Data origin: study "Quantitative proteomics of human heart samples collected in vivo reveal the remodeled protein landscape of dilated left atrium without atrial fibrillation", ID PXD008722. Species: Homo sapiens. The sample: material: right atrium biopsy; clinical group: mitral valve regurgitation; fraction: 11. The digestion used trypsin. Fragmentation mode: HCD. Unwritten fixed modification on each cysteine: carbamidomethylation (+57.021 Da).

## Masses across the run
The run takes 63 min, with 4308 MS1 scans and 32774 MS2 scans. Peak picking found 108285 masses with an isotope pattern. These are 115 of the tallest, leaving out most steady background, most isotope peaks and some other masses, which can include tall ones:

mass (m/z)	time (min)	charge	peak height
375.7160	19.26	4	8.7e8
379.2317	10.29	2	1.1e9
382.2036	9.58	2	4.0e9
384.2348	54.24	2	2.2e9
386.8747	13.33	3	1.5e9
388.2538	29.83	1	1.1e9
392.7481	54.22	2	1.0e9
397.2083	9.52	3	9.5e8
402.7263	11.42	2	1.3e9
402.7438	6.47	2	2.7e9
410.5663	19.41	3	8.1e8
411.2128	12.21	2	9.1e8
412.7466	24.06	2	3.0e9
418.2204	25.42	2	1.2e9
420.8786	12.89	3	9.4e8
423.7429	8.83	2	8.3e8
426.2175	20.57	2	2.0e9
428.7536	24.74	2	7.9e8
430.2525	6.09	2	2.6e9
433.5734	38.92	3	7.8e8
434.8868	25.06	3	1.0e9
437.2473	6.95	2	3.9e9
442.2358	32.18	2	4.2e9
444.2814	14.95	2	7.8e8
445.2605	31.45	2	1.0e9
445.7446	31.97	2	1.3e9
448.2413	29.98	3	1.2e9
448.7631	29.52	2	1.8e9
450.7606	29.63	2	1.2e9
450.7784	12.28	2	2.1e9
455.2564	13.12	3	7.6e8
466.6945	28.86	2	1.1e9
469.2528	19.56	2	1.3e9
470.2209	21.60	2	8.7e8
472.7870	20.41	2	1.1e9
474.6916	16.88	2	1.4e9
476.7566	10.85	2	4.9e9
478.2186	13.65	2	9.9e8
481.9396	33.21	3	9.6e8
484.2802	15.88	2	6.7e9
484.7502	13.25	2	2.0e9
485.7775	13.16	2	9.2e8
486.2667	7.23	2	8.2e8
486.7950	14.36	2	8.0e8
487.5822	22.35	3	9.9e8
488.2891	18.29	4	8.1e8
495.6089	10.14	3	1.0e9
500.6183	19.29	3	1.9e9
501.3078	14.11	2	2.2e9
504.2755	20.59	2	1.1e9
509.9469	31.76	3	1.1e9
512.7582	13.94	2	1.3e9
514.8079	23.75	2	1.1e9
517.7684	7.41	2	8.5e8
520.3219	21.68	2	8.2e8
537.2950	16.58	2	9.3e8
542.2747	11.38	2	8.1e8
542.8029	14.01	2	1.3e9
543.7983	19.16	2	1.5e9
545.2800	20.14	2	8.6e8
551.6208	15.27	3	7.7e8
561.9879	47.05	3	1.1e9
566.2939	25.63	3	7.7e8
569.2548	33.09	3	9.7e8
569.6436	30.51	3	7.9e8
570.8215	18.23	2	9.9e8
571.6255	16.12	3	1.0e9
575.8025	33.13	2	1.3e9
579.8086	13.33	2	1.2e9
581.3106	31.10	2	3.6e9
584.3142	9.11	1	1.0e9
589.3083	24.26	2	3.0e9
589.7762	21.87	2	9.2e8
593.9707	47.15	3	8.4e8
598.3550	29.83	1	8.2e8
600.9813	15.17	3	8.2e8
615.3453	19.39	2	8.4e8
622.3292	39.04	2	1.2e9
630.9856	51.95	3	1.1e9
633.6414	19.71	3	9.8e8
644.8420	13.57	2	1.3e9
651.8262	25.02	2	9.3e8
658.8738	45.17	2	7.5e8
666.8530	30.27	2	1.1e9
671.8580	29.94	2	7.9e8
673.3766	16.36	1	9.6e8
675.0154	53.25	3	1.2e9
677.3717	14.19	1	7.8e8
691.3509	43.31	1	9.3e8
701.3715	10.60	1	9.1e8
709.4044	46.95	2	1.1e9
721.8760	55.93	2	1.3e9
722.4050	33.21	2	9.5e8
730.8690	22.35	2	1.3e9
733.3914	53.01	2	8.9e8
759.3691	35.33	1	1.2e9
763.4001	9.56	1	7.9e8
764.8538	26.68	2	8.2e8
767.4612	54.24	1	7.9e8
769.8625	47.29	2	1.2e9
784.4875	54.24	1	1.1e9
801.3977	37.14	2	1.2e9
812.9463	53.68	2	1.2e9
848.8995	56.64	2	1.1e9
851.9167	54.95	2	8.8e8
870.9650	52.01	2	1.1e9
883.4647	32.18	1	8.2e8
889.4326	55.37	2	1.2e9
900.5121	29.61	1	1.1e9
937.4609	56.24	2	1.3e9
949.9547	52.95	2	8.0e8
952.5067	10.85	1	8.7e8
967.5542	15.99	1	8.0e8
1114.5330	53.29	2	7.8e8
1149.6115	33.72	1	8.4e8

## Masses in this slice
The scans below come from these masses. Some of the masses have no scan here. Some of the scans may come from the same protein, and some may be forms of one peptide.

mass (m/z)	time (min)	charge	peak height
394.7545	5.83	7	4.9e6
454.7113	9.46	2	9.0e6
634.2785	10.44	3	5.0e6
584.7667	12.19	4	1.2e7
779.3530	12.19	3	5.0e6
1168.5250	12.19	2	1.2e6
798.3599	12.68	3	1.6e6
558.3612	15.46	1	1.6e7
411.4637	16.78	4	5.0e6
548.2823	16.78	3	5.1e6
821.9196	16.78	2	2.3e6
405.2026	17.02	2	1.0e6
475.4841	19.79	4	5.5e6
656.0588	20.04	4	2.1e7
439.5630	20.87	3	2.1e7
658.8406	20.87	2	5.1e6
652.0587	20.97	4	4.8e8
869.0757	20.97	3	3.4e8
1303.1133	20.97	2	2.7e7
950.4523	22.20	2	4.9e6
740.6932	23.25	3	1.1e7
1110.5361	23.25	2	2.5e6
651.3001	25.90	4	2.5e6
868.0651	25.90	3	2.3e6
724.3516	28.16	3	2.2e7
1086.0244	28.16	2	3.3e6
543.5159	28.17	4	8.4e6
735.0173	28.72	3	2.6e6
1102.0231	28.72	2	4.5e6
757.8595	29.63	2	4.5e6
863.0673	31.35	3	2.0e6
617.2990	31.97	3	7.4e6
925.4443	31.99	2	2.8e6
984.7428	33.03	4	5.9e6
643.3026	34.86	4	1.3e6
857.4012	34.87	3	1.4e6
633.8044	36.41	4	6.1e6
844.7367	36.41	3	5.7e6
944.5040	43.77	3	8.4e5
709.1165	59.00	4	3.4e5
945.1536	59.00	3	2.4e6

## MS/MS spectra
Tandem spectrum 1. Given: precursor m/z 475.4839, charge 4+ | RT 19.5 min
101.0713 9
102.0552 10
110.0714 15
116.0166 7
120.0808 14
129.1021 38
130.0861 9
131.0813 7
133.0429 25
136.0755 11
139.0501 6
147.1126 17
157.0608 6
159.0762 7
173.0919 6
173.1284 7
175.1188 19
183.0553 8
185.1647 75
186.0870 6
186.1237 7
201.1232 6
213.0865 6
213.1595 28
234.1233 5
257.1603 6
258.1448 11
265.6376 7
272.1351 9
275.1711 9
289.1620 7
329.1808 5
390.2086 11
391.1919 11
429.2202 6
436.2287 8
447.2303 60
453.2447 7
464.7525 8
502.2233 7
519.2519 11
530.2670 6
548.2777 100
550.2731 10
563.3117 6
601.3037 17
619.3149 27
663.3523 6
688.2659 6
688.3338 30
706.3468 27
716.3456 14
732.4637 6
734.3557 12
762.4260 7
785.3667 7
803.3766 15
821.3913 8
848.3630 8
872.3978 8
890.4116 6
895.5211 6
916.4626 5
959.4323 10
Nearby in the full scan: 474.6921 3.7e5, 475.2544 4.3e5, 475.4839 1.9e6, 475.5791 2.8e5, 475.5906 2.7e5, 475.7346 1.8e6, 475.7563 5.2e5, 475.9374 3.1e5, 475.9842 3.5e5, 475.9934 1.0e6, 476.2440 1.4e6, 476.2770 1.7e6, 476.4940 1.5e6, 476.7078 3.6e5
Peptide: VLGQLHGGPSSCSATGTNR (confident)
Annotated peaks: Q immonium (101.0713) | H immonium (110.0714) | SA-CO internal (131.0813) | C(cam) immonium (133.0429) | SA internal (159.0762) | AT internal (173.0919) | y1 (175.1188) | a2 (185.1647) | GQ internal (186.0870) | b2 (213.1595) | y5-H2O(2+) (265.6376) | y2-NH3 (272.1351) | y2 (289.1620) | y3 (390.2086) | y4-H2O (429.2202) | GQLH internal (436.2287) | y4 (447.2303) | b10-H2O(2+) (464.7525) | y5-H2O (530.2670) | y5 (548.2777) | y6-H2O (601.3037) | y6 (619.3149) | y7-H2O (688.3338) | y7 (706.3468) | b8 (762.4260) | y8-H2O (848.3630)

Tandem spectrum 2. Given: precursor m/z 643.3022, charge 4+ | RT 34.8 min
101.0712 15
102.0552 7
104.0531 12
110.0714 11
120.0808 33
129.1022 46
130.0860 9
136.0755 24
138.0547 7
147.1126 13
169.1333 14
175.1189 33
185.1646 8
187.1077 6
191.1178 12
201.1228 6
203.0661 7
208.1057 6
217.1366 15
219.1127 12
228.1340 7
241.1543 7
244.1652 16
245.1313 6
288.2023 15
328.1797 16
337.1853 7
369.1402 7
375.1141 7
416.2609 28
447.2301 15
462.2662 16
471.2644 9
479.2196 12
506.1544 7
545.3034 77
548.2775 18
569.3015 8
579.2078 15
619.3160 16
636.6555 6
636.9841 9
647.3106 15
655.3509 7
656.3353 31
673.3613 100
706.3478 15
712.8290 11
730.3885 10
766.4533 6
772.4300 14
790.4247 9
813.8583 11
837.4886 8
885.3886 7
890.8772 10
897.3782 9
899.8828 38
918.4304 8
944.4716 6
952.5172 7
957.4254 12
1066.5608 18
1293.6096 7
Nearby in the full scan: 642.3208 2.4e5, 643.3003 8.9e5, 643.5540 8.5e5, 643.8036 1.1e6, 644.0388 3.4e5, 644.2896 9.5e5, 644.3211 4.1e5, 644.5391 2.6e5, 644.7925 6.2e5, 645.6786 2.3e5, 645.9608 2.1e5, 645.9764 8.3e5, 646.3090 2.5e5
Peptide: LMKDNKETFGEMSDGDVQEQLR (confident)
Annotated peaks: Q immonium (101.0712) | E immonium (102.0552) | M immonium (104.0531) | F immonium (120.0808) | y1 (175.1189) | SD internal (203.0661) | a2 (217.1366) | VQ internal (228.1340) | b2 (245.1313) | y2 (288.2023) | y5-H2O(2+) (328.1797) | y5(2+) (337.1853) | SDGD internal (375.1141) | y3 (416.2609) | y4 (545.3034) | b11(2+) (647.3106) | y5-H2O (655.3509) | y5-NH3 (656.3353) | y5 (673.3613) | b12(2+) (712.8290) | b6 (730.3885) | y6 (772.4300) | b14(2+) (813.8583) | b16-H2O(2+) (890.8772) | b16(2+) (899.8828) | y8 (944.4716) | b11 (1293.6096)

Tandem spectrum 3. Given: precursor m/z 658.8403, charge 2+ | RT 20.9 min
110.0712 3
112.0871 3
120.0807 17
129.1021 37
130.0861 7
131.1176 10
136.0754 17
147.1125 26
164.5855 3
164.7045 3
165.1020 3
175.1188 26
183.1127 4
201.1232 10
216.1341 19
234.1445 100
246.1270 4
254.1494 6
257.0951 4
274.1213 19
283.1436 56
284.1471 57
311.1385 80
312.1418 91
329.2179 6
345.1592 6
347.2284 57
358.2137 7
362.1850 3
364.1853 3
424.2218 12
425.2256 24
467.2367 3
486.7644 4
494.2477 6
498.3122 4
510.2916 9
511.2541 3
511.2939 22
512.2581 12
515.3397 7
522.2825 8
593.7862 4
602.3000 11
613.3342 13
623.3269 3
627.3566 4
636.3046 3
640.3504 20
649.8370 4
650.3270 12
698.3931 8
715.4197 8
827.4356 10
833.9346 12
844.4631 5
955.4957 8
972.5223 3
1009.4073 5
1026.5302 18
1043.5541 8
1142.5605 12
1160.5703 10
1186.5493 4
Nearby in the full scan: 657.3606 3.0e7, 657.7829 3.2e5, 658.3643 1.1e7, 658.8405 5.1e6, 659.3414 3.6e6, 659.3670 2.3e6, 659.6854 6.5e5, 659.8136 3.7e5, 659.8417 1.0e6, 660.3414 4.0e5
Peptide: LCAQEAEALRR (confident)
Annotated peaks: R-NH3 immonium (112.0871) | y1 (175.1188) | a2 (246.1270) | b2 (274.1213) | b3 (345.1592) | y6(2+) (358.2137) | y8(2+) (486.7644) | y4-NH3 (498.3122) | y4 (515.3397) | y9(2+) (522.2825) | y10-NH3(2+) (593.7862) | y10(2+) (602.3000) | y5-NH3 (627.3566) | parent-H2O(2+) (649.8370) | parent-NH3(2+) (650.3270) | y6-NH3 (698.3931) | y6 (715.4197) | y7-NH3 (827.4356) | y7 (844.4631) | y8-NH3 (955.4957) | y8 (972.5223) | y9-NH3 (1026.5302) | y9 (1043.5541) | b10 (1142.5605)

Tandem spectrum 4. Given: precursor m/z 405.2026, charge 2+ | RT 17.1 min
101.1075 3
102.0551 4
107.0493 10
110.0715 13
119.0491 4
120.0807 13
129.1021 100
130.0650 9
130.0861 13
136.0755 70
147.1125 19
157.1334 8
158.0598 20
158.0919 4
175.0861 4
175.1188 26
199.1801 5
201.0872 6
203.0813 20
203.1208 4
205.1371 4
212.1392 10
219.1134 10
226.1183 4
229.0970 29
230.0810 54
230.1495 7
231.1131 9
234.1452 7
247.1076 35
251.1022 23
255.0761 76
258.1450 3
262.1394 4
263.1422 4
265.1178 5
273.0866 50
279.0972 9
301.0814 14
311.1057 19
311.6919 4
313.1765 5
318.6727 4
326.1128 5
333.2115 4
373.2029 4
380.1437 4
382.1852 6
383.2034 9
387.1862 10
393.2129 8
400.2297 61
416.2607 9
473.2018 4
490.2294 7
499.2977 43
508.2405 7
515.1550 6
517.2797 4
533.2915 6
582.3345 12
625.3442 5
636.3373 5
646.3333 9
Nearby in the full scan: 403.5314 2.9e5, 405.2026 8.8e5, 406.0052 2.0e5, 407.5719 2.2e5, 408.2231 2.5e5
Peptide: YM(ox)VPGAR (confident)
Annotated peaks: Y immonium (136.0755) | y1-NH3 (158.0919) | y1 (175.1188) | PGA internal (226.1183) | b2-CH4SO (247.1076) | b2 (311.1057) | parent-CH4SO(2+) (373.2029) | y4-NH3 (383.2034) | y4 (400.2297) | y5 (499.2977) | y6-CH4SO (582.3345) | y6 (646.3333)

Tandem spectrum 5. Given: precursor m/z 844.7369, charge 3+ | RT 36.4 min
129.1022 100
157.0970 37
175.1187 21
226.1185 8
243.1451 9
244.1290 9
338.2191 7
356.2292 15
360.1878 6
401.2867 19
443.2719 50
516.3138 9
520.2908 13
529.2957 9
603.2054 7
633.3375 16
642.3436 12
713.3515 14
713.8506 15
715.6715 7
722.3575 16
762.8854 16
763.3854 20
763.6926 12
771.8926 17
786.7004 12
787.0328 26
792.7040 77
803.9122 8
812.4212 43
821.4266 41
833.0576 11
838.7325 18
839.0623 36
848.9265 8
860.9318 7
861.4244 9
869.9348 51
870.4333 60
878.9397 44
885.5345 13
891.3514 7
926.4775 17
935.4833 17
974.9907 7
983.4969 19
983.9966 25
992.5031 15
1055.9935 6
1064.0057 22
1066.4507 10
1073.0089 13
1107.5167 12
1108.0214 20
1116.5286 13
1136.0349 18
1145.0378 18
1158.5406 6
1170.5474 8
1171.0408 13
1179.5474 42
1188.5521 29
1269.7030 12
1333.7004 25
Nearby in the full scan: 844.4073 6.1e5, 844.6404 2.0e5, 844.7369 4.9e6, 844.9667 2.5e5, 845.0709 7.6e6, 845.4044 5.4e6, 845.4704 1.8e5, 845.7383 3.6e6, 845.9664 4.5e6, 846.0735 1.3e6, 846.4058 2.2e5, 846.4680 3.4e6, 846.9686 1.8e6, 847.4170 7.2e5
Peptide: GVSGSCN(deam)IDVVCPEGDGRRDIIR (fairly confident)
Annotated peaks: a2 (129.1022) | b2 (157.0970) | y1 (175.1187) | b3-H2O (226.1185) | b3 (244.1290) | y3 (401.2867) | y7(2+) (443.2719) | y4 (516.3138) | y9-H2O(2+) (520.2908) | y9(2+) (529.2957) | y11-H2O(2+) (633.3375) | y11(2+) (642.3436) | y12-H2O(2+) (713.3515) | y12-NH3(2+) (713.8506) | y12(2+) (722.3575) | y13-H2O(2+) (762.8854) | y13-NH3(2+) (763.3854) | y20(3+) (763.6926) | y13(2+) (771.8926) | y21(3+) (792.7040) | y14-H2O(2+) (812.4212) | y14(2+) (821.4266) | parent-H2O(3+) (838.7325) | parent-NH3(3+) (839.0623) | y15-H2O(2+) (869.9348) | y15-NH3(2+) (870.4333) | y15(2+) (878.9397) | y7 (885.5345) | b9 (891.3514) | y16-H2O(2+) (926.4775) | y16(2+) (935.4833) | y17-H2O(2+) (983.9966) | y18-H2O(2+) (1064.0057) | b20(2+) (1066.4507) | y18(2+) (1073.0089) | y19-H2O(2+) (1107.5167) | y19-NH3(2+) (1108.0214) | y19(2+) (1116.5286) | y20-H2O(2+) (1136.0349) | y20(2+) (1145.0378) | b22-H2O(2+) (1170.5474) | b22-H2O(2+) M+1 (1171.0408) | b22(2+) (1179.5474) | y21(2+) (1188.5521)

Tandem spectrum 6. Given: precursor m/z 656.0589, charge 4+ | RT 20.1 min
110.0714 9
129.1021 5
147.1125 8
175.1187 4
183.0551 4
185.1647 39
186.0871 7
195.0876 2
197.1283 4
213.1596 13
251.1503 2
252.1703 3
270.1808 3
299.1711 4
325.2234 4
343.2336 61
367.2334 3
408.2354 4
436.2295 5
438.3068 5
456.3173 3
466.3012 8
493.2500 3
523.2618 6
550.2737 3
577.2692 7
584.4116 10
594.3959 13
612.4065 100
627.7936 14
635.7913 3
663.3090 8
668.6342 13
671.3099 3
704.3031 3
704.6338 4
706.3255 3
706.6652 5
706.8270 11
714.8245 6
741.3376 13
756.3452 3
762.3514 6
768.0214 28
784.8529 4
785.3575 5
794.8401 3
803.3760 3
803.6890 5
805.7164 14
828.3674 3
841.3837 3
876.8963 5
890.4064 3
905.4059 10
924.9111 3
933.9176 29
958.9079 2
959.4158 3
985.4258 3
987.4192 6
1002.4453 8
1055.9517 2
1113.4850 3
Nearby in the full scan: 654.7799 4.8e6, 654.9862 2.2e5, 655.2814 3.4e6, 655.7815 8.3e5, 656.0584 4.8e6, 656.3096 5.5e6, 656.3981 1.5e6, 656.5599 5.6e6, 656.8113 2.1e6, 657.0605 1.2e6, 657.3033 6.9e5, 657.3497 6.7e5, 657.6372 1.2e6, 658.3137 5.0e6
Peptide: VLGQLHGGP(ox)SSCSATGTNRSDQYGR (tentative)
Annotated peaks: H immonium (110.0714) | y1 (175.1187) | a2 (185.1647) | b2 (213.1596) | b3-H2O (252.1703) | b3 (270.1808) | LGQ internal (299.1711) | GQLH internal (436.2295) | y4 (523.2618) | y10(2+) (577.2692) | y11(2+) (627.7936) | y12(2+) (663.3090) | y20(3+) (704.3031) | y20(3+) M+1 (704.6338) | y13(2+) (706.8270) | y23(3+) (803.6890) | y24(3+) (841.3837) | y18(2+) (958.9079) | y18(2+) M+1 (959.4158) | y19(2+) (987.4192) | y20(2+) (1055.9517)

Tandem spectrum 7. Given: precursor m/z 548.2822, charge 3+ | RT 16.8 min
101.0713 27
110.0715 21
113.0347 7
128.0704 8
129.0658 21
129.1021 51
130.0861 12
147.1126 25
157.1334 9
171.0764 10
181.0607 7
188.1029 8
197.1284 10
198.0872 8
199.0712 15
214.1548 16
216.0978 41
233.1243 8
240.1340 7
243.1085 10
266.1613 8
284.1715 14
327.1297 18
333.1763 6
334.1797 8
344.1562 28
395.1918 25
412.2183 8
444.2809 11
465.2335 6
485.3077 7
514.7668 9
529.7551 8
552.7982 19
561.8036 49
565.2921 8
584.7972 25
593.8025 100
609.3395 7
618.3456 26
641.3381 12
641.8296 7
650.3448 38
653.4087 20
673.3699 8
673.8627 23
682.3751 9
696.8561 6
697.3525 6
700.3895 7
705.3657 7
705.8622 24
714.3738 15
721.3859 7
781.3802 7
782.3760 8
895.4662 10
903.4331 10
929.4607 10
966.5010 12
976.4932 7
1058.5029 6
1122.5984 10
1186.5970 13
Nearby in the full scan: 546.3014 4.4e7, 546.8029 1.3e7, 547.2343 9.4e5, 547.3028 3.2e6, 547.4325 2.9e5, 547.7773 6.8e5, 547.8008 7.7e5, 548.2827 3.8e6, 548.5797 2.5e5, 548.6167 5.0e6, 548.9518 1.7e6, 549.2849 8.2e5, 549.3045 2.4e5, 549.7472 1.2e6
Peptide: TNQIGTVNDRLM(ox)HK (confident)
Annotated peaks: Q immonium (101.0713) | H immonium (110.0715) | y1-H2O (129.1021) | y1-NH3 (130.0861) | y1 (147.1126) | a2 (188.1029) | b2-H2O (198.0872) | b2-NH3 (199.0712) | b2 (216.0978) | NQ internal (243.1085) | y2-H2O (266.1613) | y2 (284.1715) | b3-NH3 (327.1297) | b3 (344.1562) | y7(2+) (465.2335) | y8(2+) (514.7668) | y10-CH4SO(2+) (561.8036) | y9(2+) (565.2921) | y10-H2O(2+) (584.7972) | y10(2+) (593.8025) | y11-CH4SO(2+) (618.3456) | y11-H2O(2+) (641.3381) | y11-NH3(2+) (641.8296) | y11(2+) (650.3448) | b7-NH3 (697.3525) | y5 (700.3895) | y12-H2O(2+) (705.3657) | y12-NH3(2+) (705.8622) | b7 (714.3738) | y7 (929.4607) | y10-CH4SO (1122.5984) | y10 (1186.5970)

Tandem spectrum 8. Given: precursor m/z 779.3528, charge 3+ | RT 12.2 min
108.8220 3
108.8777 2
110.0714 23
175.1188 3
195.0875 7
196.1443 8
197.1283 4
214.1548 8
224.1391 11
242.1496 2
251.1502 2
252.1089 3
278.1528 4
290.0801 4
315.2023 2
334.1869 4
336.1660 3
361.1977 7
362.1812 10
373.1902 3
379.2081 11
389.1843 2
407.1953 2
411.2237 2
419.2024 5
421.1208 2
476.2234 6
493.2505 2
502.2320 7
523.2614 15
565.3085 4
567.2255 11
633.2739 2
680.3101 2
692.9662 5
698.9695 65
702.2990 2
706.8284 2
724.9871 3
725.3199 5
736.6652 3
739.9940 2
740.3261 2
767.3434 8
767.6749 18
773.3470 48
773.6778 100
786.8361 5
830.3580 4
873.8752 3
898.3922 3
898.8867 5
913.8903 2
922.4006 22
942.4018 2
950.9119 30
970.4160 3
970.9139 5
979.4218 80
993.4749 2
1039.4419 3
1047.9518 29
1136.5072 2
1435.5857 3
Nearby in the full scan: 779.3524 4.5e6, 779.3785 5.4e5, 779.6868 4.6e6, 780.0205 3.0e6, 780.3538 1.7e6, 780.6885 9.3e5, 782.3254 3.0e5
Peptide: QLHGGPSSCSATGTNRSDQYGR (confident)
Annotated peaks: H immonium (110.0714) | y1 (175.1188) | HG internal (195.0875) | a2 (214.1548) | b2-H2O (224.1391) | b2 (242.1496) | LH internal (251.1502) | HGG internal (252.1089) | b3-H2O (361.1977) | b3-NH3 (362.1812) | b3 (379.2081) | b4-NH3 (419.2024) | b5-NH3 (476.2234) | b5 (493.2505) | y4 (523.2614) | y20(3+) (698.9695) | y13(2+) (706.8284) | y6 (725.3199) | y21(3+) (736.6652) | parent-H2O(3+) (773.3470) | parent-NH3(3+) (773.6778) | y14(2+) (786.8361) | y15(2+) (830.3580) | y16(2+) (873.8752) | b18-H2O(2+) (898.3922) | b18-NH3(2+) (898.8867) | y17-NH3(2+) (913.8903) | y17(2+) (922.4006) | y18-NH3(2+) (942.4018) | y18(2+) (950.9119) | y19-H2O(2+) (970.4160) | y19-NH3(2+) (970.9139) | y19(2+) (979.4218) | y20-NH3(2+) (1039.4419) | y20(2+) (1047.9518) | y10-NH3 (1136.5072)

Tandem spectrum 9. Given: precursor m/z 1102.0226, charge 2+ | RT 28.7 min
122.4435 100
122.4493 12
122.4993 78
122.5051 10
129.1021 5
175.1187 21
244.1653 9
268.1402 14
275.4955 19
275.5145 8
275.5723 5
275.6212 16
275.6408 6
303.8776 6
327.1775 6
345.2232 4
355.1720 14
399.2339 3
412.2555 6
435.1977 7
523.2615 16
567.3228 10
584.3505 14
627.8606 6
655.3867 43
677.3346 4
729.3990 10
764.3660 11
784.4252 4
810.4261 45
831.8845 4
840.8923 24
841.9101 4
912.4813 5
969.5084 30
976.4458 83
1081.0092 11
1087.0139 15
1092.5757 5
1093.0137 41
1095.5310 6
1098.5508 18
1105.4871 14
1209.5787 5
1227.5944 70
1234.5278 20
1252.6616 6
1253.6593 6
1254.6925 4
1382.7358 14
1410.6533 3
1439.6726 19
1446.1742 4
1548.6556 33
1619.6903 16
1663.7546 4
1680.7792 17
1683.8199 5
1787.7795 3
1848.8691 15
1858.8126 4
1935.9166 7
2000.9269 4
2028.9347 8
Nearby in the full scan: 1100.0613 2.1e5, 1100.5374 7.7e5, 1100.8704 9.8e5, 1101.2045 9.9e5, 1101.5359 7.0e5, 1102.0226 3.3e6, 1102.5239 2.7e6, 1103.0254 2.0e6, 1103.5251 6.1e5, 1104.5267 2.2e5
Peptide: (pyro)-QRSPAPGSPDEEGGAEAPAAGIR (confident)
Annotated peaks: y1 (175.1187) | b2 (268.1402) | a3 (327.1775) | y3 (345.2232) | b3 (355.1720) | y4-NH3 (399.2339) | b4-NH3 (435.1977) | b5 (523.2615) | y6-NH3 (567.3228) | y6 (584.3505) | y7 (655.3867) | b7 (677.3346) | b8 (764.3660) | y8 (784.4252) | y18-H2O(2+) (831.8845) | y18(2+) (840.8923) | y10 (912.4813) | y11 (969.5084) | b10 (976.4458) | parent-H2O(2+) (1093.0137) | y12 (1098.5508) | b11 (1105.4871) | y13-H2O (1209.5787) | y13 (1227.5944) | b12 (1234.5278) | y15 (1439.6726) | b16 (1548.6556) | b17 (1619.6903) | y18-NH3 (1663.7546) | y18 (1680.7792) | b19 (1787.7795) | y20 (1848.8691) | b20 (1858.8126) | a22 (2000.9269) | b22 (2028.9347)

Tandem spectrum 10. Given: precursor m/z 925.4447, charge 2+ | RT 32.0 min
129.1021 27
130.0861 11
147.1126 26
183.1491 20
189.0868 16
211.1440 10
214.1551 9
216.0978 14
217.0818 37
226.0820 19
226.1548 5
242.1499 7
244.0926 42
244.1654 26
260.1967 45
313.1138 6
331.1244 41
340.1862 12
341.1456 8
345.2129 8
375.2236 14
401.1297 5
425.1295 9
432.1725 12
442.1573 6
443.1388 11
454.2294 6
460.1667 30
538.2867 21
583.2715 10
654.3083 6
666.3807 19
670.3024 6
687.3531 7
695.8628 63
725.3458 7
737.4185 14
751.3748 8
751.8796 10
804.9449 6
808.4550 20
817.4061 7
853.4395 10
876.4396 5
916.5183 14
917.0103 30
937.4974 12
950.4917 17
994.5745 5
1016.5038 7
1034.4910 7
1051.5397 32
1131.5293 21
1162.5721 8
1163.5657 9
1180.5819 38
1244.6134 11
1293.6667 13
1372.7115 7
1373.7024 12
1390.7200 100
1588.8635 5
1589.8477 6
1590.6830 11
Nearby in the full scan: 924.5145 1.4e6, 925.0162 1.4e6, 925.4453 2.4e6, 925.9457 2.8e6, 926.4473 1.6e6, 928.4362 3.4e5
Peptide: SENEPIENEAAKYDLK (confident)
Annotated peaks: y1-H2O (129.1021) | y1-NH3 (130.0861) | y1 (147.1126) | PI-CO internal (183.1491) | a2 (189.0868) | PI internal (211.1440) | EN-CO internal (216.0978) | b2 (217.0818) | EN-H2O internal (226.0820) | EN internal (244.0926) | y2 (260.1967) | b3-H2O (313.1138) | b3 (331.1244) | EPI internal (340.1862) | NEP internal (341.1456) | y3 (375.2236) | a4 (432.1725) | b4-H2O (442.1573) | b4-NH3 (443.1388) | NEPI internal (454.2294) | b4 (460.1667) | y4 (538.2867) | PIENE internal (583.2715) | PIENEA internal (654.3083) | y5 (666.3807) | b6 (670.3024) | y12-NH3(2+) (687.3531) | y12(2+) (695.8628) | y6 (737.4185) | y13-H2O(2+) (751.3748) | y13-H2O(2+) M+1 (751.8796) | y7 (808.4550) | y14(2+) (817.4061) | y8 (937.4974) | y9 (1051.5397) | y10-H2O (1162.5721) | y10-NH3 (1163.5657) | y10 (1180.5819) | y11 (1293.6667) | y12-H2O (1372.7115) | y12-NH3 (1373.7024) | y12 (1390.7200) | b14 (1590.6830)

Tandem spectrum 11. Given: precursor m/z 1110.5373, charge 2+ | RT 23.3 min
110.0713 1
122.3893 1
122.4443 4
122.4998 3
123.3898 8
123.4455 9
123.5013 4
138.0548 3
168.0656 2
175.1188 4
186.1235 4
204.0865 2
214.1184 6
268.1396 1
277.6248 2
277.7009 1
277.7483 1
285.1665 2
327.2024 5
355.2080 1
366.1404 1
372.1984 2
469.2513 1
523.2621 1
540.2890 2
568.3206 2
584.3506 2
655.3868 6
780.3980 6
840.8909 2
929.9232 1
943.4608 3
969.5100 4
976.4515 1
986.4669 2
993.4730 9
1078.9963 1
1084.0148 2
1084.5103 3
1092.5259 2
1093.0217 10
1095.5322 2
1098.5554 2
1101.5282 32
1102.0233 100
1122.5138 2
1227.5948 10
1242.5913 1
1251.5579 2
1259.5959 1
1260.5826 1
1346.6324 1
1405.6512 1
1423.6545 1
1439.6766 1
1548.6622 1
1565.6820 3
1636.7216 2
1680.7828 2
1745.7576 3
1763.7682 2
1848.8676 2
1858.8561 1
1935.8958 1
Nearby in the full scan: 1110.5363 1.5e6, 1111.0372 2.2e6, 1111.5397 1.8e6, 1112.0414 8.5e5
Against scan 9, the neutral mass is about 17.03 Da heavier. The peaks in common include scan 9's y7, y11, y12, y13, y15, y18, y18(2+) and y20. Shifted by that mass: scan 9's b2 to 285.1665, b3 to 372.1984, b5 to 540.2890, b10 to 993.4730, b11 to 1122.5138.
Peptide: QRSPAPGSPDEEGGAEAPAAGIR (confident)
Annotated peaks: y1 (175.1188) | b2-NH3 (268.1396) | b2 (285.1665) | b3 (372.1984) | b4 (469.2513) | b5-NH3 (523.2621) | b5 (540.2890) | y6 (584.3506) | y7 (655.3868) | y18(2+) (840.8909) | y11 (969.5100) | b10-NH3 (976.4515) | b10 (993.4730) | y12 (1098.5554) | parent-H2O(2+) (1101.5282) | parent-NH3(2+) (1102.0233) | b11 (1122.5138) | y13 (1227.5948) | b12 (1251.5579) | y15 (1439.6766) | b16-NH3 (1548.6622) | b16 (1565.6820) | b17 (1636.7216) | y18 (1680.7828) | y20 (1848.8676) | y21 (1935.8958)

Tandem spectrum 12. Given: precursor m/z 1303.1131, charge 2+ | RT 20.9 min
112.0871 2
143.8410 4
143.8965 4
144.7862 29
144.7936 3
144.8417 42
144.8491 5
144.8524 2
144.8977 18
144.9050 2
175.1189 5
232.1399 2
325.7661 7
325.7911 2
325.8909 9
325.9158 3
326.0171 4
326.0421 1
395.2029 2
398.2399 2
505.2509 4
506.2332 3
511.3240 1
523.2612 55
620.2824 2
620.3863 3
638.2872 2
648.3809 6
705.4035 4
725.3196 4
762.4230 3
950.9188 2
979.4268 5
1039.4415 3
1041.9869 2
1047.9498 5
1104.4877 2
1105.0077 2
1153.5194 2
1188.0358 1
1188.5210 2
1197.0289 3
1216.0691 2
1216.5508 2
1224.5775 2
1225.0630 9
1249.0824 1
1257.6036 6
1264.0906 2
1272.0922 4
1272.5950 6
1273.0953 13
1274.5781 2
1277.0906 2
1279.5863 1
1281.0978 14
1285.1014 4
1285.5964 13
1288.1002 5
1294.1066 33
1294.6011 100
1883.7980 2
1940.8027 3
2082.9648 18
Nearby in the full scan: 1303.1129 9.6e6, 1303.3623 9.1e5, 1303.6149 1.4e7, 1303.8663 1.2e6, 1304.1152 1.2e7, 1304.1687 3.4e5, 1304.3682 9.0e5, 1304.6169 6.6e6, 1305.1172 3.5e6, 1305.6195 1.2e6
Compared with scan 8, the neutral mass is about 269.18 Da heavier. Recurring here: that scan's y1, y4, y6, y18(2+), y19(2+) and y20(2+). Moved by the same mass: scan 8's b2 to 511.3240 (b5 here), b3 to 648.3809 (b6 here), b5 to 762.4230 (b8 here).
Peptide: VLGQLHGGPSSCSATGTNRSDQYGR (confident)
Annotated peaks: R-NH3 immonium (112.0871) | y1 (175.1189) | y2 (232.1399) | y3 (395.2029) | b4 (398.2399) | y4-H2O (505.2509) | y4-NH3 (506.2332) | b5 (511.3240) | y4 (523.2612) | y5-H2O (620.2824) | a6 (620.3863) | y5 (638.2872) | b6 (648.3809) | b7 (705.4035) | y6 (725.3196) | b8 (762.4230) | y18(2+) (950.9188) | y19(2+) (979.4268) | y20-NH3(2+) (1039.4415) | b21(2+) (1041.9869) | y20(2+) (1047.9498) | y21(2+) (1104.4877) | y10 (1153.5194) | y23-H2O(2+) (1188.0358) | y23-NH3(2+) (1188.5210) | y23(2+) (1197.0289) | b24(2+) (1216.0691) | parent-H2O(2+) (1294.1066) | parent-NH3(2+) (1294.6011) | y18-NH3 (1883.7980) | y19-NH3 (1940.8027) | b21 (2082.9648)

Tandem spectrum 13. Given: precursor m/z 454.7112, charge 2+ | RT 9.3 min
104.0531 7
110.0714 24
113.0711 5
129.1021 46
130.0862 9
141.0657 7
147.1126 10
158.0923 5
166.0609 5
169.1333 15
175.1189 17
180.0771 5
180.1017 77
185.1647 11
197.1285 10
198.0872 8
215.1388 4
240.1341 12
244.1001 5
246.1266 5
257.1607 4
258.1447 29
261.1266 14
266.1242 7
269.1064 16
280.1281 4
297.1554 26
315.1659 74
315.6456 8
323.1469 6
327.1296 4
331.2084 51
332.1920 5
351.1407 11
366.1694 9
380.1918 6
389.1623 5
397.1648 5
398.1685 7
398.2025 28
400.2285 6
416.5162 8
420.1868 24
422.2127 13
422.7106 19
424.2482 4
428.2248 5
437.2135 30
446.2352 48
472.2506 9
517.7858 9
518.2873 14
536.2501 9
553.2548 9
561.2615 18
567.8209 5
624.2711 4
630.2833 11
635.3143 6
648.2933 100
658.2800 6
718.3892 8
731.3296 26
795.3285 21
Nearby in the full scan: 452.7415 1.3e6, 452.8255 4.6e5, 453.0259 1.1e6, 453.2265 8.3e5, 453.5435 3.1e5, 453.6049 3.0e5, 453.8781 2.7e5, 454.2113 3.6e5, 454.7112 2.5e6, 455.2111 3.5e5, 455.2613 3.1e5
Peptide: LM(ox)SDN(deam)GVR (confident)
Annotated peaks: M immonium (104.0531) | y1-NH3 (158.0923) | y1 (175.1189) | b2-CH4SO (197.1285) | y2-NH3 (257.1607) | b2 (261.1266) | y6-H2O(2+) (315.6456) | y3 (331.2084) | y7-CH4SO(2+) (366.1694) | y7-H2O(2+) (389.1623) | y7(2+) (398.1685) | parent-CH4SO(2+) (422.7106) | y4-H2O (428.2248) | y4 (446.2352) | y5 (561.2615) | y6-H2O (630.2833) | y6 (648.2933) | y7-CH4SO (731.3296) | y7 (795.3285)

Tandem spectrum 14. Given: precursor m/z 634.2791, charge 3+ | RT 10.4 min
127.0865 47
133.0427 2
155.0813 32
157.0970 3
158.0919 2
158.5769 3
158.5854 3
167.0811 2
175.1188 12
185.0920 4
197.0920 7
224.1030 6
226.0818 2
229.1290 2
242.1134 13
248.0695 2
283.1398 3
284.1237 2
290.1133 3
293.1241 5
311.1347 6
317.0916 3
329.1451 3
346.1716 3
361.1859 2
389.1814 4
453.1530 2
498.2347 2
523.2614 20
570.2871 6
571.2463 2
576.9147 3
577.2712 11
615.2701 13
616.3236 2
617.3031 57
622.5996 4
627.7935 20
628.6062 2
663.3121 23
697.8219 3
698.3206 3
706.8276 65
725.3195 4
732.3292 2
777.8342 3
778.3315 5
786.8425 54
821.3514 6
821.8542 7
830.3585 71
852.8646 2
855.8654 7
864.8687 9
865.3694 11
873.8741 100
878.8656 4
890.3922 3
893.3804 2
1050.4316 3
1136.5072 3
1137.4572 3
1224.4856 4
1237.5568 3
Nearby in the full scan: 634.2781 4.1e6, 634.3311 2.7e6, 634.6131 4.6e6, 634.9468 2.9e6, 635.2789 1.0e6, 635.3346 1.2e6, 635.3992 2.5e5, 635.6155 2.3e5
Compared with scan 8, this peptide measures about 435.22 Da lighter. Shared peaks include scan 8's y1, y4, y6, y13(2+), y14(2+), y15(2+) and y16(2+).
Peptide: GPSSCSATGTNRSDQYGR (confident)
Annotated peaks: a2 (127.0865) | C(cam) immonium (133.0427) | b2 (155.0813) | PS-CO internal (157.0970) | y1-NH3 (158.0919) | PS-H2O internal (167.0811) | y1 (175.1188) | PS internal (185.0920) | b3-H2O (224.1030) | b3 (242.1134) | SC internal (248.0695) | b4-H2O (311.1347) | b4 (329.1451) | y8(2+) (498.2347) | y4 (523.2614) | y10(2+) (577.2712) | y17(3+) (615.2701) | y11(2+) (627.7935) | parent-NH3(3+) (628.6062) | y12(2+) (663.3121) | y13-H2O(2+) (697.8219) | y13-NH3(2+) (698.3206) | y13(2+) (706.8276) | y6 (725.3195) | y14-H2O(2+) (777.8342) | y14-NH3(2+) (778.3315) | y14(2+) (786.8425) | y15-H2O(2+) (821.3514) | y15-H2O(2+) M+1 (821.8542) | y15(2+) (830.3585) | y16-H2O(2+) (864.8687) | y16-NH3(2+) (865.3694) | y16(2+) (873.8741) | y10-NH3 (1136.5072) | y11-NH3 (1237.5568)

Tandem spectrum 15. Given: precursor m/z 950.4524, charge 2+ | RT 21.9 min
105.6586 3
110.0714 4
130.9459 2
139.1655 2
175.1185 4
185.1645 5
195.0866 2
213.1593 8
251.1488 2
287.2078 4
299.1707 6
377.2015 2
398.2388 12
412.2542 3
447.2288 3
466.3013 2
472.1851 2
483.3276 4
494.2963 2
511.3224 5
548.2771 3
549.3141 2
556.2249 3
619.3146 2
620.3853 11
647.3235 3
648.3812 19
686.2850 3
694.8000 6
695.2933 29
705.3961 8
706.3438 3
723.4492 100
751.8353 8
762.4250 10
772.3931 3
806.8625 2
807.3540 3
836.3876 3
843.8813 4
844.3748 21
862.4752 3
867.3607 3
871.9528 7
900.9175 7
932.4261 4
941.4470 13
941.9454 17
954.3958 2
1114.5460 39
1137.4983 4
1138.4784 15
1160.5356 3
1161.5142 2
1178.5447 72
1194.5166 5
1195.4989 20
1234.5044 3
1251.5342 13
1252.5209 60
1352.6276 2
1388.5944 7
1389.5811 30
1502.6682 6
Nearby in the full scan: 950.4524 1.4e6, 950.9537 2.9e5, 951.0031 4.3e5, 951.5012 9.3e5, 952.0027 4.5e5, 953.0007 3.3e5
Peptide: no confident match

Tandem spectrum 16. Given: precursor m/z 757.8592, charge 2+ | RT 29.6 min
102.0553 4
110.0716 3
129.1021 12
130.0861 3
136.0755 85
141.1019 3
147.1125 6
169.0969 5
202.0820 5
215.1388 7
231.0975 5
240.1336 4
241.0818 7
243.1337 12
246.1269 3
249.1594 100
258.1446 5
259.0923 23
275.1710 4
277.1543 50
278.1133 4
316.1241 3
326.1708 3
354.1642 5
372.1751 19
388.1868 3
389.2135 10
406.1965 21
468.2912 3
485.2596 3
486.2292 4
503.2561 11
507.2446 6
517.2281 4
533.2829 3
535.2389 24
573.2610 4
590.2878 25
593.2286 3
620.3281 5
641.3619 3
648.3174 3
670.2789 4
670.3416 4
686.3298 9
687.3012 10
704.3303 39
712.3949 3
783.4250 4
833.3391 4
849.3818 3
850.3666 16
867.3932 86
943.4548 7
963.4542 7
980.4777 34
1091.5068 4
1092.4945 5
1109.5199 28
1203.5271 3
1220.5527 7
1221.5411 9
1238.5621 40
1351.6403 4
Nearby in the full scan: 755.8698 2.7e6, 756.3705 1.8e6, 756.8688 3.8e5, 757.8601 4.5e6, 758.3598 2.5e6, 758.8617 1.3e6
Peptide: YLQ(deam)EIYNSNNQK (confident)
Annotated peaks: E immonium (102.0553) | y1-H2O (129.1021) | y1-NH3 (130.0861) | Y immonium (136.0755) | y1 (147.1125) | NS internal (202.0820) | LQ(deam)-CO internal (215.1388) | Q(deam)E-CO internal (231.0975) | Q(deam)E-H2O internal (241.0818) | LQ(deam) internal (243.1337) | a2 (249.1594) | y2-NH3 (258.1446) | Q(deam)E internal (259.0923) | y2 (275.1710) | b2 (277.1543) | YN internal (278.1133) | NSN internal (316.1241) | LQ(deam)E-H2O internal (354.1642) | LQ(deam)E internal (372.1751) | b3-H2O (388.1868) | y3 (389.2135) | b3 (406.1965) | LQ(deam)EI internal (485.2596) | y4-NH3 (486.2292) | y4 (503.2561) | a4 (507.2446) | b4-H2O (517.2281) | b4 (535.2389) | y5-NH3 (573.2610) | y5 (590.2878) | a5 (620.3281) | b5 (648.3174) | y6-NH3 (687.3012) | y6 (704.3303) | y7-H2O (849.3818) | y7-NH3 (850.3666) | y7 (867.3932) | y8-NH3 (963.4542) | y8 (980.4777) | y9-H2O (1091.5068) | y9-NH3 (1092.4945) | y9 (1109.5199) | y10-H2O (1220.5527) | y10-NH3 (1221.5411) | y10 (1238.5621) | y11 (1351.6403)

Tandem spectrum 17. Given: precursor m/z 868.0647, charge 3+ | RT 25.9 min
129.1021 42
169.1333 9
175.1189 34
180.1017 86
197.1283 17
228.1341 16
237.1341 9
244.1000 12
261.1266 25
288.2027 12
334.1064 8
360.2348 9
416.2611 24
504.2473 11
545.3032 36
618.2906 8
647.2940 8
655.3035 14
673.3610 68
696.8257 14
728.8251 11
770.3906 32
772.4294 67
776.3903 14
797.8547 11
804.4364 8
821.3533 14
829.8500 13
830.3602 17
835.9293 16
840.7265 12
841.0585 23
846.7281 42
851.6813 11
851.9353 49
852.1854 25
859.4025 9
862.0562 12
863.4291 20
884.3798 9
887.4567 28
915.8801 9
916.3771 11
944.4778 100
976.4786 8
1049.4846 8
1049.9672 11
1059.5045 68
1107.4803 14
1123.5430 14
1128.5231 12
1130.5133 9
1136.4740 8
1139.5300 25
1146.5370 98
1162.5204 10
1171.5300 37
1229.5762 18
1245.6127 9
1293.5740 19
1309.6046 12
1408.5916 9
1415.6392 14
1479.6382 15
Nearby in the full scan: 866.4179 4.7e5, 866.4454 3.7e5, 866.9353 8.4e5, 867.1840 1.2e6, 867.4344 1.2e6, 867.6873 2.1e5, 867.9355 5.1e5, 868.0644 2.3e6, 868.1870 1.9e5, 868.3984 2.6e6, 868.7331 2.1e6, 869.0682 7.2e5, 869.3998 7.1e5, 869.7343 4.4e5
Compared with scan 2, the neutral mass is about 31.99 Da heavier. Recurring here: scan 2's y1, y2, y3, y4, y5, y6 and y8. Shifted by that mass, divided by the ion's charge: that scan's b12(2+) to 728.8251, b14(2+) to 829.8500, b16(2+) to 915.8801.
Peptide: LM(ox)KDNKETFGEM(ox)SDGDVQEQLR (confident)
Annotated peaks: y1 (175.1189) | b2-CH4SO (197.1283) | VQ internal (228.1341) | b2 (261.1266) | y2 (288.2027) | GEM(ox) internal (334.1064) | y3 (416.2611) | b4 (504.2473) | y4 (545.3032) | b5 (618.2906) | y11(2+) (647.2940) | b11(2+) (655.3035) | y5 (673.3610) | b12(2+) (728.8251) | y6 (772.4294) | b14(2+) (829.8500) | parent-CH4SO(3+) (846.7281) | parent-H2O(3+) (862.0562) | y7 (887.4567) | b16(2+) (915.8801) | b16(2+) M+1 (916.3771) | y8 (944.4778) | b8 (976.4786) | y18(2+) (1049.9672) | y9 (1059.5045) | y19(2+) (1107.4803) | b9 (1123.5430) | y10-H2O (1128.5231) | y20-CH4SO(2+) (1139.5300) | y10 (1146.5370) | y20-H2O(2+) (1162.5204) | y20(2+) (1171.5300) | y11-CH4SO (1229.5762) | b11-CH4SO (1245.6127) | y11 (1293.5740) | b11 (1309.6046) | y13-CH4SO (1415.6392) | y13 (1479.6382)

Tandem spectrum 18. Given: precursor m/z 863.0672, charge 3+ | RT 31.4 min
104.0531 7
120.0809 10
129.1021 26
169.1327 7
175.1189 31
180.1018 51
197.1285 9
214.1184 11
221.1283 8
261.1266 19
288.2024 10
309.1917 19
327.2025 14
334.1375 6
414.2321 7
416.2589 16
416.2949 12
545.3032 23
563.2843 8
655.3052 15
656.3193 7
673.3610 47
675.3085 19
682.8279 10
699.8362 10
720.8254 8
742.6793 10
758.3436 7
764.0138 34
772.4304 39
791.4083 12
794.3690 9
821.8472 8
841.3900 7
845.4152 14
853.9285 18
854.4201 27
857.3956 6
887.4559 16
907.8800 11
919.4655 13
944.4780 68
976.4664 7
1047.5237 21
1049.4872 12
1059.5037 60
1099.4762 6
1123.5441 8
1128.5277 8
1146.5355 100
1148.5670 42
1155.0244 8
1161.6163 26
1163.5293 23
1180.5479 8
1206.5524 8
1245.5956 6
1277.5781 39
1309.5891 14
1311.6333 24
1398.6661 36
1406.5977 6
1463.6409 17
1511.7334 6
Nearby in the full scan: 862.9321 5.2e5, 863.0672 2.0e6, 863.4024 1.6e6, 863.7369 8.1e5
Peptide: LM(ox)KDNKETFGEMSDGDVQEQLR with an M+1 precursor (confident)
Annotated peaks: M immonium (104.0531) | F immonium (120.0809) | y1 (175.1189) | b2-CH4SO (197.1285) | b2 (261.1266) | y2 (288.2024) | FGE internal (334.1375) | y3 (416.2589) | y4 (545.3032) | b11(2+) (655.3052) | y5 (673.3610) | b12(2+) (720.8254) | y6 (772.4304) | b14(2+) (821.8472) | y7 (887.4559) | b16(2+) (907.8800) | y8 (944.4780) | b8 (976.4664) | y9 (1059.5037) | y19(2+) (1099.4762) | b9 (1123.5441) | y10-H2O (1128.5277) | y10 (1146.5355) | y20-NH3(2+) (1155.0244) | y20(2+) (1163.5293) | y11 (1277.5781) | y13 (1463.6409)

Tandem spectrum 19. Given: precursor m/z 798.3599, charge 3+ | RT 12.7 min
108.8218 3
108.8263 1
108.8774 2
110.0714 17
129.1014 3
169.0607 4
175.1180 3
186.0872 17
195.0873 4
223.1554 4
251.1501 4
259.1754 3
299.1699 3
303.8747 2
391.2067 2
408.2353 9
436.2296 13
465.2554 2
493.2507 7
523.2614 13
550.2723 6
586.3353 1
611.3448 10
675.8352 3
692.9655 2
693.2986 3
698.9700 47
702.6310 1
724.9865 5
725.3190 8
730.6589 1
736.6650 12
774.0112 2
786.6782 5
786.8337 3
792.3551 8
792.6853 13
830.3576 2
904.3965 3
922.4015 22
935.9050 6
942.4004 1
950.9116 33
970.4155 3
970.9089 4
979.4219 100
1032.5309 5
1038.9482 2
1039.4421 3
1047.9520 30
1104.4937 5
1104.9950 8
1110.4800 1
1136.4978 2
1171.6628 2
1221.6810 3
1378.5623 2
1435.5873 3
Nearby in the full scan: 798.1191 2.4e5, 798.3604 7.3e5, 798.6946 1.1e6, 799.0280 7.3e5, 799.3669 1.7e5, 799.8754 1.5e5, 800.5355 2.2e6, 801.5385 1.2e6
Relative to scan 8, this peptide measures about 57.02 Da heavier. Shared peaks include that scan's y6, y15(2+), y17(2+), y18(2+), y19(2+), y20(2+), y20(3+) and y21(3+). Moved by the same mass: scan 8's b2 to 299.1699 (b3 here), b3 to 436.2296 (b4 here), b5 to 550.2723 (b6 here).
Peptide: GQLHGGPSSCSATGTNRSDQYGR (fairly confident)
Annotated peaks: H immonium (110.0714) | b2-NH3 (169.0607) | y1 (175.1180) | b2 (186.0872) | HG internal (195.0873) | LH-CO internal (223.1554) | LH internal (251.1501) | b3 (299.1699) | a4 (408.2353) | b4 (436.2296) | a5 (465.2554) | b5 (493.2507) | y4 (523.2614) | b6 (550.2723) | y20(3+) (698.9700) | y6 (725.3190) | y21(3+) (736.6650) | parent-H2O(3+) (792.3551) | parent-NH3(3+) (792.6853) | y15(2+) (830.3576) | y17(2+) (922.4015) | b19(2+) (935.9050) | y18-NH3(2+) (942.4004) | y18(2+) (950.9116) | y19-H2O(2+) (970.4155) | y19-NH3(2+) (970.9089) | y19(2+) (979.4219) | y20-H2O(2+) (1038.9482) | y20-NH3(2+) (1039.4421) | y20(2+) (1047.9520) | y21(2+) (1104.4937) | y21(2+) M+1 (1104.9950) | y10-NH3 (1136.4978)

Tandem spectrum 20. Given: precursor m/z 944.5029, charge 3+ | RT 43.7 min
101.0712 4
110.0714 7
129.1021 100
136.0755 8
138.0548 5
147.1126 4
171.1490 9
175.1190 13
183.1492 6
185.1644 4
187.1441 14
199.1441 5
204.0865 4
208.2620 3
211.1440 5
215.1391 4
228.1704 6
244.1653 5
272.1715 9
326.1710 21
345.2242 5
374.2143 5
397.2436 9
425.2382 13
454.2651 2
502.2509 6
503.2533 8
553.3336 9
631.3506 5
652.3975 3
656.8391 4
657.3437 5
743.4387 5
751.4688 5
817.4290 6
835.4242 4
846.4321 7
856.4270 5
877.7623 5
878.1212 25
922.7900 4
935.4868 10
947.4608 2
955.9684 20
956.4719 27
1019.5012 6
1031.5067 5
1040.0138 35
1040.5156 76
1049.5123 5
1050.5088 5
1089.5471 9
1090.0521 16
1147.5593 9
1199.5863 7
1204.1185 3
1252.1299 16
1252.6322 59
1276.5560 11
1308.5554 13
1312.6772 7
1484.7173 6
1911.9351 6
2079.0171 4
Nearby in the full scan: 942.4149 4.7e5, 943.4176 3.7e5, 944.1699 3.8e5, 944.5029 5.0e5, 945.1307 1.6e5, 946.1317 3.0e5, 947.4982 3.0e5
Peptide: VVKPLDVPAPSLEGDLGSTHWKEQAR with an M+2 precursor (confident)
Annotated peaks: Q immonium (101.0712) | H immonium (110.0714) | a2 (171.1490) | y1 (175.1190) | b2 (199.1441) | PLD internal (326.1710) | y3 (374.2143) | PLDV internal (425.2382) | KPLD internal (454.2651) | y4 (503.2533) | y5 (631.3506) | b6 (652.3975) | y11(2+) (656.8391) | y11(2+) M+1 (657.3437) | b7 (751.4688) | y6 (817.4290) | y17-NH3(2+) (947.4608) | y17(2+) (955.9684) | y17(2+) M+1 (956.4719) | y19-NH3(2+) (1031.5067) | y19(2+) (1040.0138) | y19(2+) M+1 (1040.5156) | y20(2+) (1089.5471) | y20(2+) M+1 (1090.0521) | y10 (1199.5863) | y23(2+) (1252.1299) | y23(2+) M+1 (1252.6322) | y11 (1312.6772) | y13 (1484.7173) | y19 (2079.0171)

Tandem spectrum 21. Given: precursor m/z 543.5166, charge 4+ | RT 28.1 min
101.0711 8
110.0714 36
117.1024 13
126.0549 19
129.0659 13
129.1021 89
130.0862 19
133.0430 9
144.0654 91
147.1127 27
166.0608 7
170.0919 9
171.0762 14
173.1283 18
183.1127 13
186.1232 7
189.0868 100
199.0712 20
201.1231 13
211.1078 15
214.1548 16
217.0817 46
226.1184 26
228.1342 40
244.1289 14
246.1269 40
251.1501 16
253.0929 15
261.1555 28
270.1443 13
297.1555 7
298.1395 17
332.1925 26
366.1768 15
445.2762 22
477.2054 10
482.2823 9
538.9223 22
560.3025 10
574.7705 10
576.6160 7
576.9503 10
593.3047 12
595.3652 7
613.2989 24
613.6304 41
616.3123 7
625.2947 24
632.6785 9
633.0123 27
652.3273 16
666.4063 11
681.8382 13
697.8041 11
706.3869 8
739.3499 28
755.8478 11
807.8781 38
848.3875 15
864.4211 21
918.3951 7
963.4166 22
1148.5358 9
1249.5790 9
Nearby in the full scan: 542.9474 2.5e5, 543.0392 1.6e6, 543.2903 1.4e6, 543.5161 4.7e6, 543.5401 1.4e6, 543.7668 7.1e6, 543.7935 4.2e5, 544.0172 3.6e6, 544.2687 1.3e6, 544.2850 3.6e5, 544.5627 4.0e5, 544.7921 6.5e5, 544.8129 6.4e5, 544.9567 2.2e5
Peptide: DTVQIHDITGKDCQDIANK (confident)
Annotated peaks: Q immonium (101.0711) | H immonium (110.0714) | y1-H2O (129.1021) | y1-NH3 (130.0862) | C(cam) immonium (133.0430) | y1 (147.1127) | TV-CO internal (173.1283) | TV-H2O internal (183.1127) | GK internal (186.1232) | a2 (189.0868) | b2-H2O (199.0712) | TV internal (201.1231) | b2 (217.0817) | VQ internal (228.1342) | y2-NH3 (244.1289) | IH internal (251.1501) | HD internal (253.0929) | y2 (261.1555) | b3-H2O (298.1395) | y3 (332.1925) | IHD internal (366.1768) | y4 (445.2762) | y14(3+) (538.9223) | y5 (560.3025) | y10(2+) (574.7705) | y15(3+) (576.6160) | y15(3+) M+1 (576.9503) | y11(2+) (625.2947) | y17(3+) (652.3273) | y12(2+) (681.8382) | y13(2+) (739.3499) | y14(2+) (807.8781) | y7 (848.3875) | y15(2+) (864.4211) | y8 (963.4166) | y10 (1148.5358) | y11 (1249.5790)

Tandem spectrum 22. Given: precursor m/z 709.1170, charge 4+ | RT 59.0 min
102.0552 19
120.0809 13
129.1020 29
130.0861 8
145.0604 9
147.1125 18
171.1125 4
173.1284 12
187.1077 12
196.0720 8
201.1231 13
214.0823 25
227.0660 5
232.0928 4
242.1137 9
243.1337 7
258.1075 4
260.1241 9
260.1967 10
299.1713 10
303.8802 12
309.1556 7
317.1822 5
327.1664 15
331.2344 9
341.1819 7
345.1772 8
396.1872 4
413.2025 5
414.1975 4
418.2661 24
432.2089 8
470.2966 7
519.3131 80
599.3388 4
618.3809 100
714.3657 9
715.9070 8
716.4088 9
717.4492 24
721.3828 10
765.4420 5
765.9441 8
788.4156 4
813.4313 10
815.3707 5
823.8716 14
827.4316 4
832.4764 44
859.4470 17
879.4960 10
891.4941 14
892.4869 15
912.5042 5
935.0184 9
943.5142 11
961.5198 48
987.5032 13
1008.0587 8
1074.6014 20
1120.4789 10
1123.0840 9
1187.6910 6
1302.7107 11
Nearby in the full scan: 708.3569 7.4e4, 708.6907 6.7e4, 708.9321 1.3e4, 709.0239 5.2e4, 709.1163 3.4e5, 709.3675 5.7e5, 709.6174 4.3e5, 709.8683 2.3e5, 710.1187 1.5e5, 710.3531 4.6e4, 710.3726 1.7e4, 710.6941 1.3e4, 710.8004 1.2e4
Peptide: GSSLSGTDDGAQEVVKDILEDVVTSAIK (confident)
Annotated peaks: E immonium (102.0552) | y1-H2O (129.1020) | y1-NH3 (130.0861) | b2 (145.0604) | y1 (147.1125) | y4-NH3(2+) (201.1231) | b3-H2O (214.0823) | b3 (232.0928) | TSA-H2O internal (242.1137) | LE internal (243.1337) | QE internal (258.1075) | TSA internal (260.1241) | y2 (260.1967) | a4 (317.1822) | b4-H2O (327.1664) | y3 (331.2344) | b4 (345.1772) | b5-H2O (414.1975) | y4 (418.2661) | b5 (432.2089) | KDIL internal (470.2966) | y5 (519.3131) | y6 (618.3809) | y13(2+) (715.9070) | y13(2+) M+1 (716.4088) | y7 (717.4492) | y14(2+) (765.4420) | y14(2+) M+1 (765.9441) | b17-NH3(2+) (815.3707) | b17(2+) (823.8716) | y8 (832.4764) | y16(2+) (879.4960) | y17-NH3(2+) (935.0184) | y9 (961.5198) | y10 (1074.6014) | y11 (1187.6910) | y12 (1302.7107)

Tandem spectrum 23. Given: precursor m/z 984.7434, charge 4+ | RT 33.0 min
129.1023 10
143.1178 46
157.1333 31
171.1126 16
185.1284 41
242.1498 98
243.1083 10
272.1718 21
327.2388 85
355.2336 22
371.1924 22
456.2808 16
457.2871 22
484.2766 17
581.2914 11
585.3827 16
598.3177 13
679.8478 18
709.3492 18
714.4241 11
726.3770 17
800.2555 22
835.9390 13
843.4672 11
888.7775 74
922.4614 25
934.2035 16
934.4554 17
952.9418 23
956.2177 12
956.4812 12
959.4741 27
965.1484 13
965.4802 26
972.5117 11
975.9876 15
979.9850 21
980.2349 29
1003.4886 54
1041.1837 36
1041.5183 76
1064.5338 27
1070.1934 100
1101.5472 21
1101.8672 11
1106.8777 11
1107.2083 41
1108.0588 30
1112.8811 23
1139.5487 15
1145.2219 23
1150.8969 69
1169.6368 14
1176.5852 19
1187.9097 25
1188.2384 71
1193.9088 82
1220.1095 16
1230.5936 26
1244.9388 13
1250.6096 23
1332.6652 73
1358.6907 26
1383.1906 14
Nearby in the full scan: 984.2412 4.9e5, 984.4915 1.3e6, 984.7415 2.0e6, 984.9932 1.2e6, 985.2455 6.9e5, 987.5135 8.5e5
Peptide: LAGIENQSLDQTPQSHSSEQIQAIKEEEEEKGKPR with an M+2 precursor (confident)
Annotated peaks: GI-CO internal (143.1178) | a2 (157.1333) | GI internal (171.1126) | b2 (185.1284) | b3 (242.1498) | NQ internal (243.1083) | y2 (272.1718) | a4 (327.2388) | b4 (355.2336) | EQI internal (371.1924) | a5 (456.2808) | y4 (457.2871) | b5 (484.2766) | b6-NH3 (581.2914) | y5 (585.3827) | b6 (598.3177) | y11(2+) (679.8478) | b7-NH3 (709.3492) | y6 (714.4241) | b7 (726.3770) | y14(2+) (835.9390) | y7 (843.4672) | y23(3+) (888.7775) | y24(3+) (922.4614) | y25(3+) (965.1484) | y25(3+) M+1 (965.4802) | y8 (972.5117) | parent-NH3(4+) (979.9850) | parent-NH3(4+) M+1 (980.2349) | y26(3+) (1003.4886) | y27(3+) (1041.1837) | b10 (1041.5183) | y28(3+) (1070.1934) | y9 (1101.5472) | y19(2+) (1108.0588) | y29(3+) (1112.8811) | y30(3+) (1150.8969) | y20(2+) (1176.5852) | y31(3+) (1193.9088) | y21(2+) (1220.1095) | y10 (1230.5936) | y33(3+) (1250.6096) | y23(2+) (1332.6652) | y11 (1358.6907) | y24(2+) (1383.1906)

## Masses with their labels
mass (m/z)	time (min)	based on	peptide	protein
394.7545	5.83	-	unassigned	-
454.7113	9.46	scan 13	LM(ox)SDN(deam)GVR	SUCLG2
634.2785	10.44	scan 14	GPSSCSATGTNRSDQYGR	Protease 1 (P15636) of Achromobacter lyticus, a contaminant
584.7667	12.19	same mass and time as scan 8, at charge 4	QLHGGPSSCSATGTNRSDQYGR	Protease 1 (P15636) of Achromobacter lyticus, a contaminant
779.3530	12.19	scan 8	QLHGGPSSCSATGTNRSDQYGR	Protease 1 (P15636) of Achromobacter lyticus, a contaminant
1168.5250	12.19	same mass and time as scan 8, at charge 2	QLHGGPSSCSATGTNRSDQYGR	Protease 1 (P15636) of Achromobacter lyticus, a contaminant
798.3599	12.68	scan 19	GQLHGGPSSCSATGTNRSDQYGR	Protease 1 (P15636) of Achromobacter lyticus, a contaminant
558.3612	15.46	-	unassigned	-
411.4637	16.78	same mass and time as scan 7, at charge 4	TNQIGTVNDRLM(ox)HK	IST1
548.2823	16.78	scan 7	TNQIGTVNDRLM(ox)HK	IST1
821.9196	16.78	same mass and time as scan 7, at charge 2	TNQIGTVNDRLM(ox)HK	IST1
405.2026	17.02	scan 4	YM(ox)VPGAR	HECTD1
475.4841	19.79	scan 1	VLGQLHGGPSSCSATGTNR	Protease 1 (P15636) of Achromobacter lyticus, a contaminant
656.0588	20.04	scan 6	VLGQLHGGP(ox)SSCSATGTNRSDQYGR (only a guess)	Protease 1 (P15636) of Achromobacter lyticus, a contaminant, if the peptide is right
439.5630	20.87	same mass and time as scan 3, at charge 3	LCAQEAEALRR	SYNM
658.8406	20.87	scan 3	LCAQEAEALRR	SYNM
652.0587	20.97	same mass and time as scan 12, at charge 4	VLGQLHGGPSSCSATGTNRSDQYGR	Protease 1 (P15636) of Achromobacter lyticus, a contaminant
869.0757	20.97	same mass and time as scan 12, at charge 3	VLGQLHGGPSSCSATGTNRSDQYGR	Protease 1 (P15636) of Achromobacter lyticus, a contaminant
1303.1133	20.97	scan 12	VLGQLHGGPSSCSATGTNRSDQYGR	Protease 1 (P15636) of Achromobacter lyticus, a contaminant
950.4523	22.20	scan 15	unassigned	-
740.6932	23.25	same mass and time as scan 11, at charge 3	QRSPAPGSPDEEGGAEAPAAGIR	SYNM
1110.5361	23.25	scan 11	QRSPAPGSPDEEGGAEAPAAGIR	SYNM
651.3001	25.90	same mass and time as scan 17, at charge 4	LM(ox)KDNKETFGEM(ox)SDGDVQEQLR	MXRA7
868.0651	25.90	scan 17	LM(ox)KDNKETFGEM(ox)SDGDVQEQLR	MXRA7
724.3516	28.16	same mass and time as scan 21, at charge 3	DTVQIHDITGKDCQDIANK	FGG
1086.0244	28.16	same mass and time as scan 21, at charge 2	DTVQIHDITGKDCQDIANK	FGG
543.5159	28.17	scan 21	DTVQIHDITGKDCQDIANK	FGG
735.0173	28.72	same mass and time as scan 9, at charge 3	(pyro)-QRSPAPGSPDEEGGAEAPAAGIR	SYNM
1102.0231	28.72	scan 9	(pyro)-QRSPAPGSPDEEGGAEAPAAGIR	SYNM
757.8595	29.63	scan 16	YLQ(deam)EIYNSNNQK	FGG
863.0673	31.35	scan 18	LM(ox)KDNKETFGEMSDGDVQEQLR with an M+1 precursor	MXRA7
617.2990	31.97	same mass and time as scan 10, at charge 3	SENEPIENEAAKYDLK	SUCLG2
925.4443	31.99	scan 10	SENEPIENEAAKYDLK	SUCLG2
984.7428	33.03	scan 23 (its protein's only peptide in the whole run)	LAGIENQSLDQTPQSHSSEQIQAIKEEEEEKGKPR with an M+2 precursor	PDE3A (rests on one peptide)
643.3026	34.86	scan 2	LMKDNKETFGEMSDGDVQEQLR	MXRA7
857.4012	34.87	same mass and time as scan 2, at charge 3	LMKDNKETFGEMSDGDVQEQLR	MXRA7
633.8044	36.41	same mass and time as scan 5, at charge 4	GVSGSCN(deam)IDVVCPEGDGRRDIIR	Protease 1 (P15636) of Achromobacter lyticus, a contaminant
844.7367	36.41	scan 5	GVSGSCN(deam)IDVVCPEGDGRRDIIR	Protease 1 (P15636) of Achromobacter lyticus, a contaminant
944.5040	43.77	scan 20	VVKPLDVPAPSLEGDLGSTHWKEQAR with an M+2 precursor	SYNM
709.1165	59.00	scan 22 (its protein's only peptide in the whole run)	GSSLSGTDDGAQEVVKDILEDVVTSAIK	ARFGEF2 (rests on one peptide)
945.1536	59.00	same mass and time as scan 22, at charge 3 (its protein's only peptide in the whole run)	GSSLSGTDDGAQEVVKDILEDVVTSAIK	ARFGEF2 (rests on one peptide)

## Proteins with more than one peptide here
- Scans 1, 5, 8, 12, 14 and 19: 6 peptides of Protease 1 (P15636, Achromobacter lyticus), a common contaminant. These scans cover residues 206-228 and 410-434 of its 653 residues. Scan 6 may belong here too.
- Scans 3, 9, 11 and 20: 3 peptides of Synemin (SYNM, O15061). These scans cover residues 229-239, 887-912 and 1042-1064 of its 1565 residues.
- Scans 10 and 13: 2 peptides of Succinate--CoA ligase [GDP-forming] subunit beta, mitochondrial (SUCLG2, Q96I99). These scans cover residues 48-55 and 280-295 of its 432 residues.
- Scans 16 and 21: 2 peptides of Fibrinogen gamma chain (FGG, P02679). These scans cover residues 135-146 and 167-185 of its 453 residues.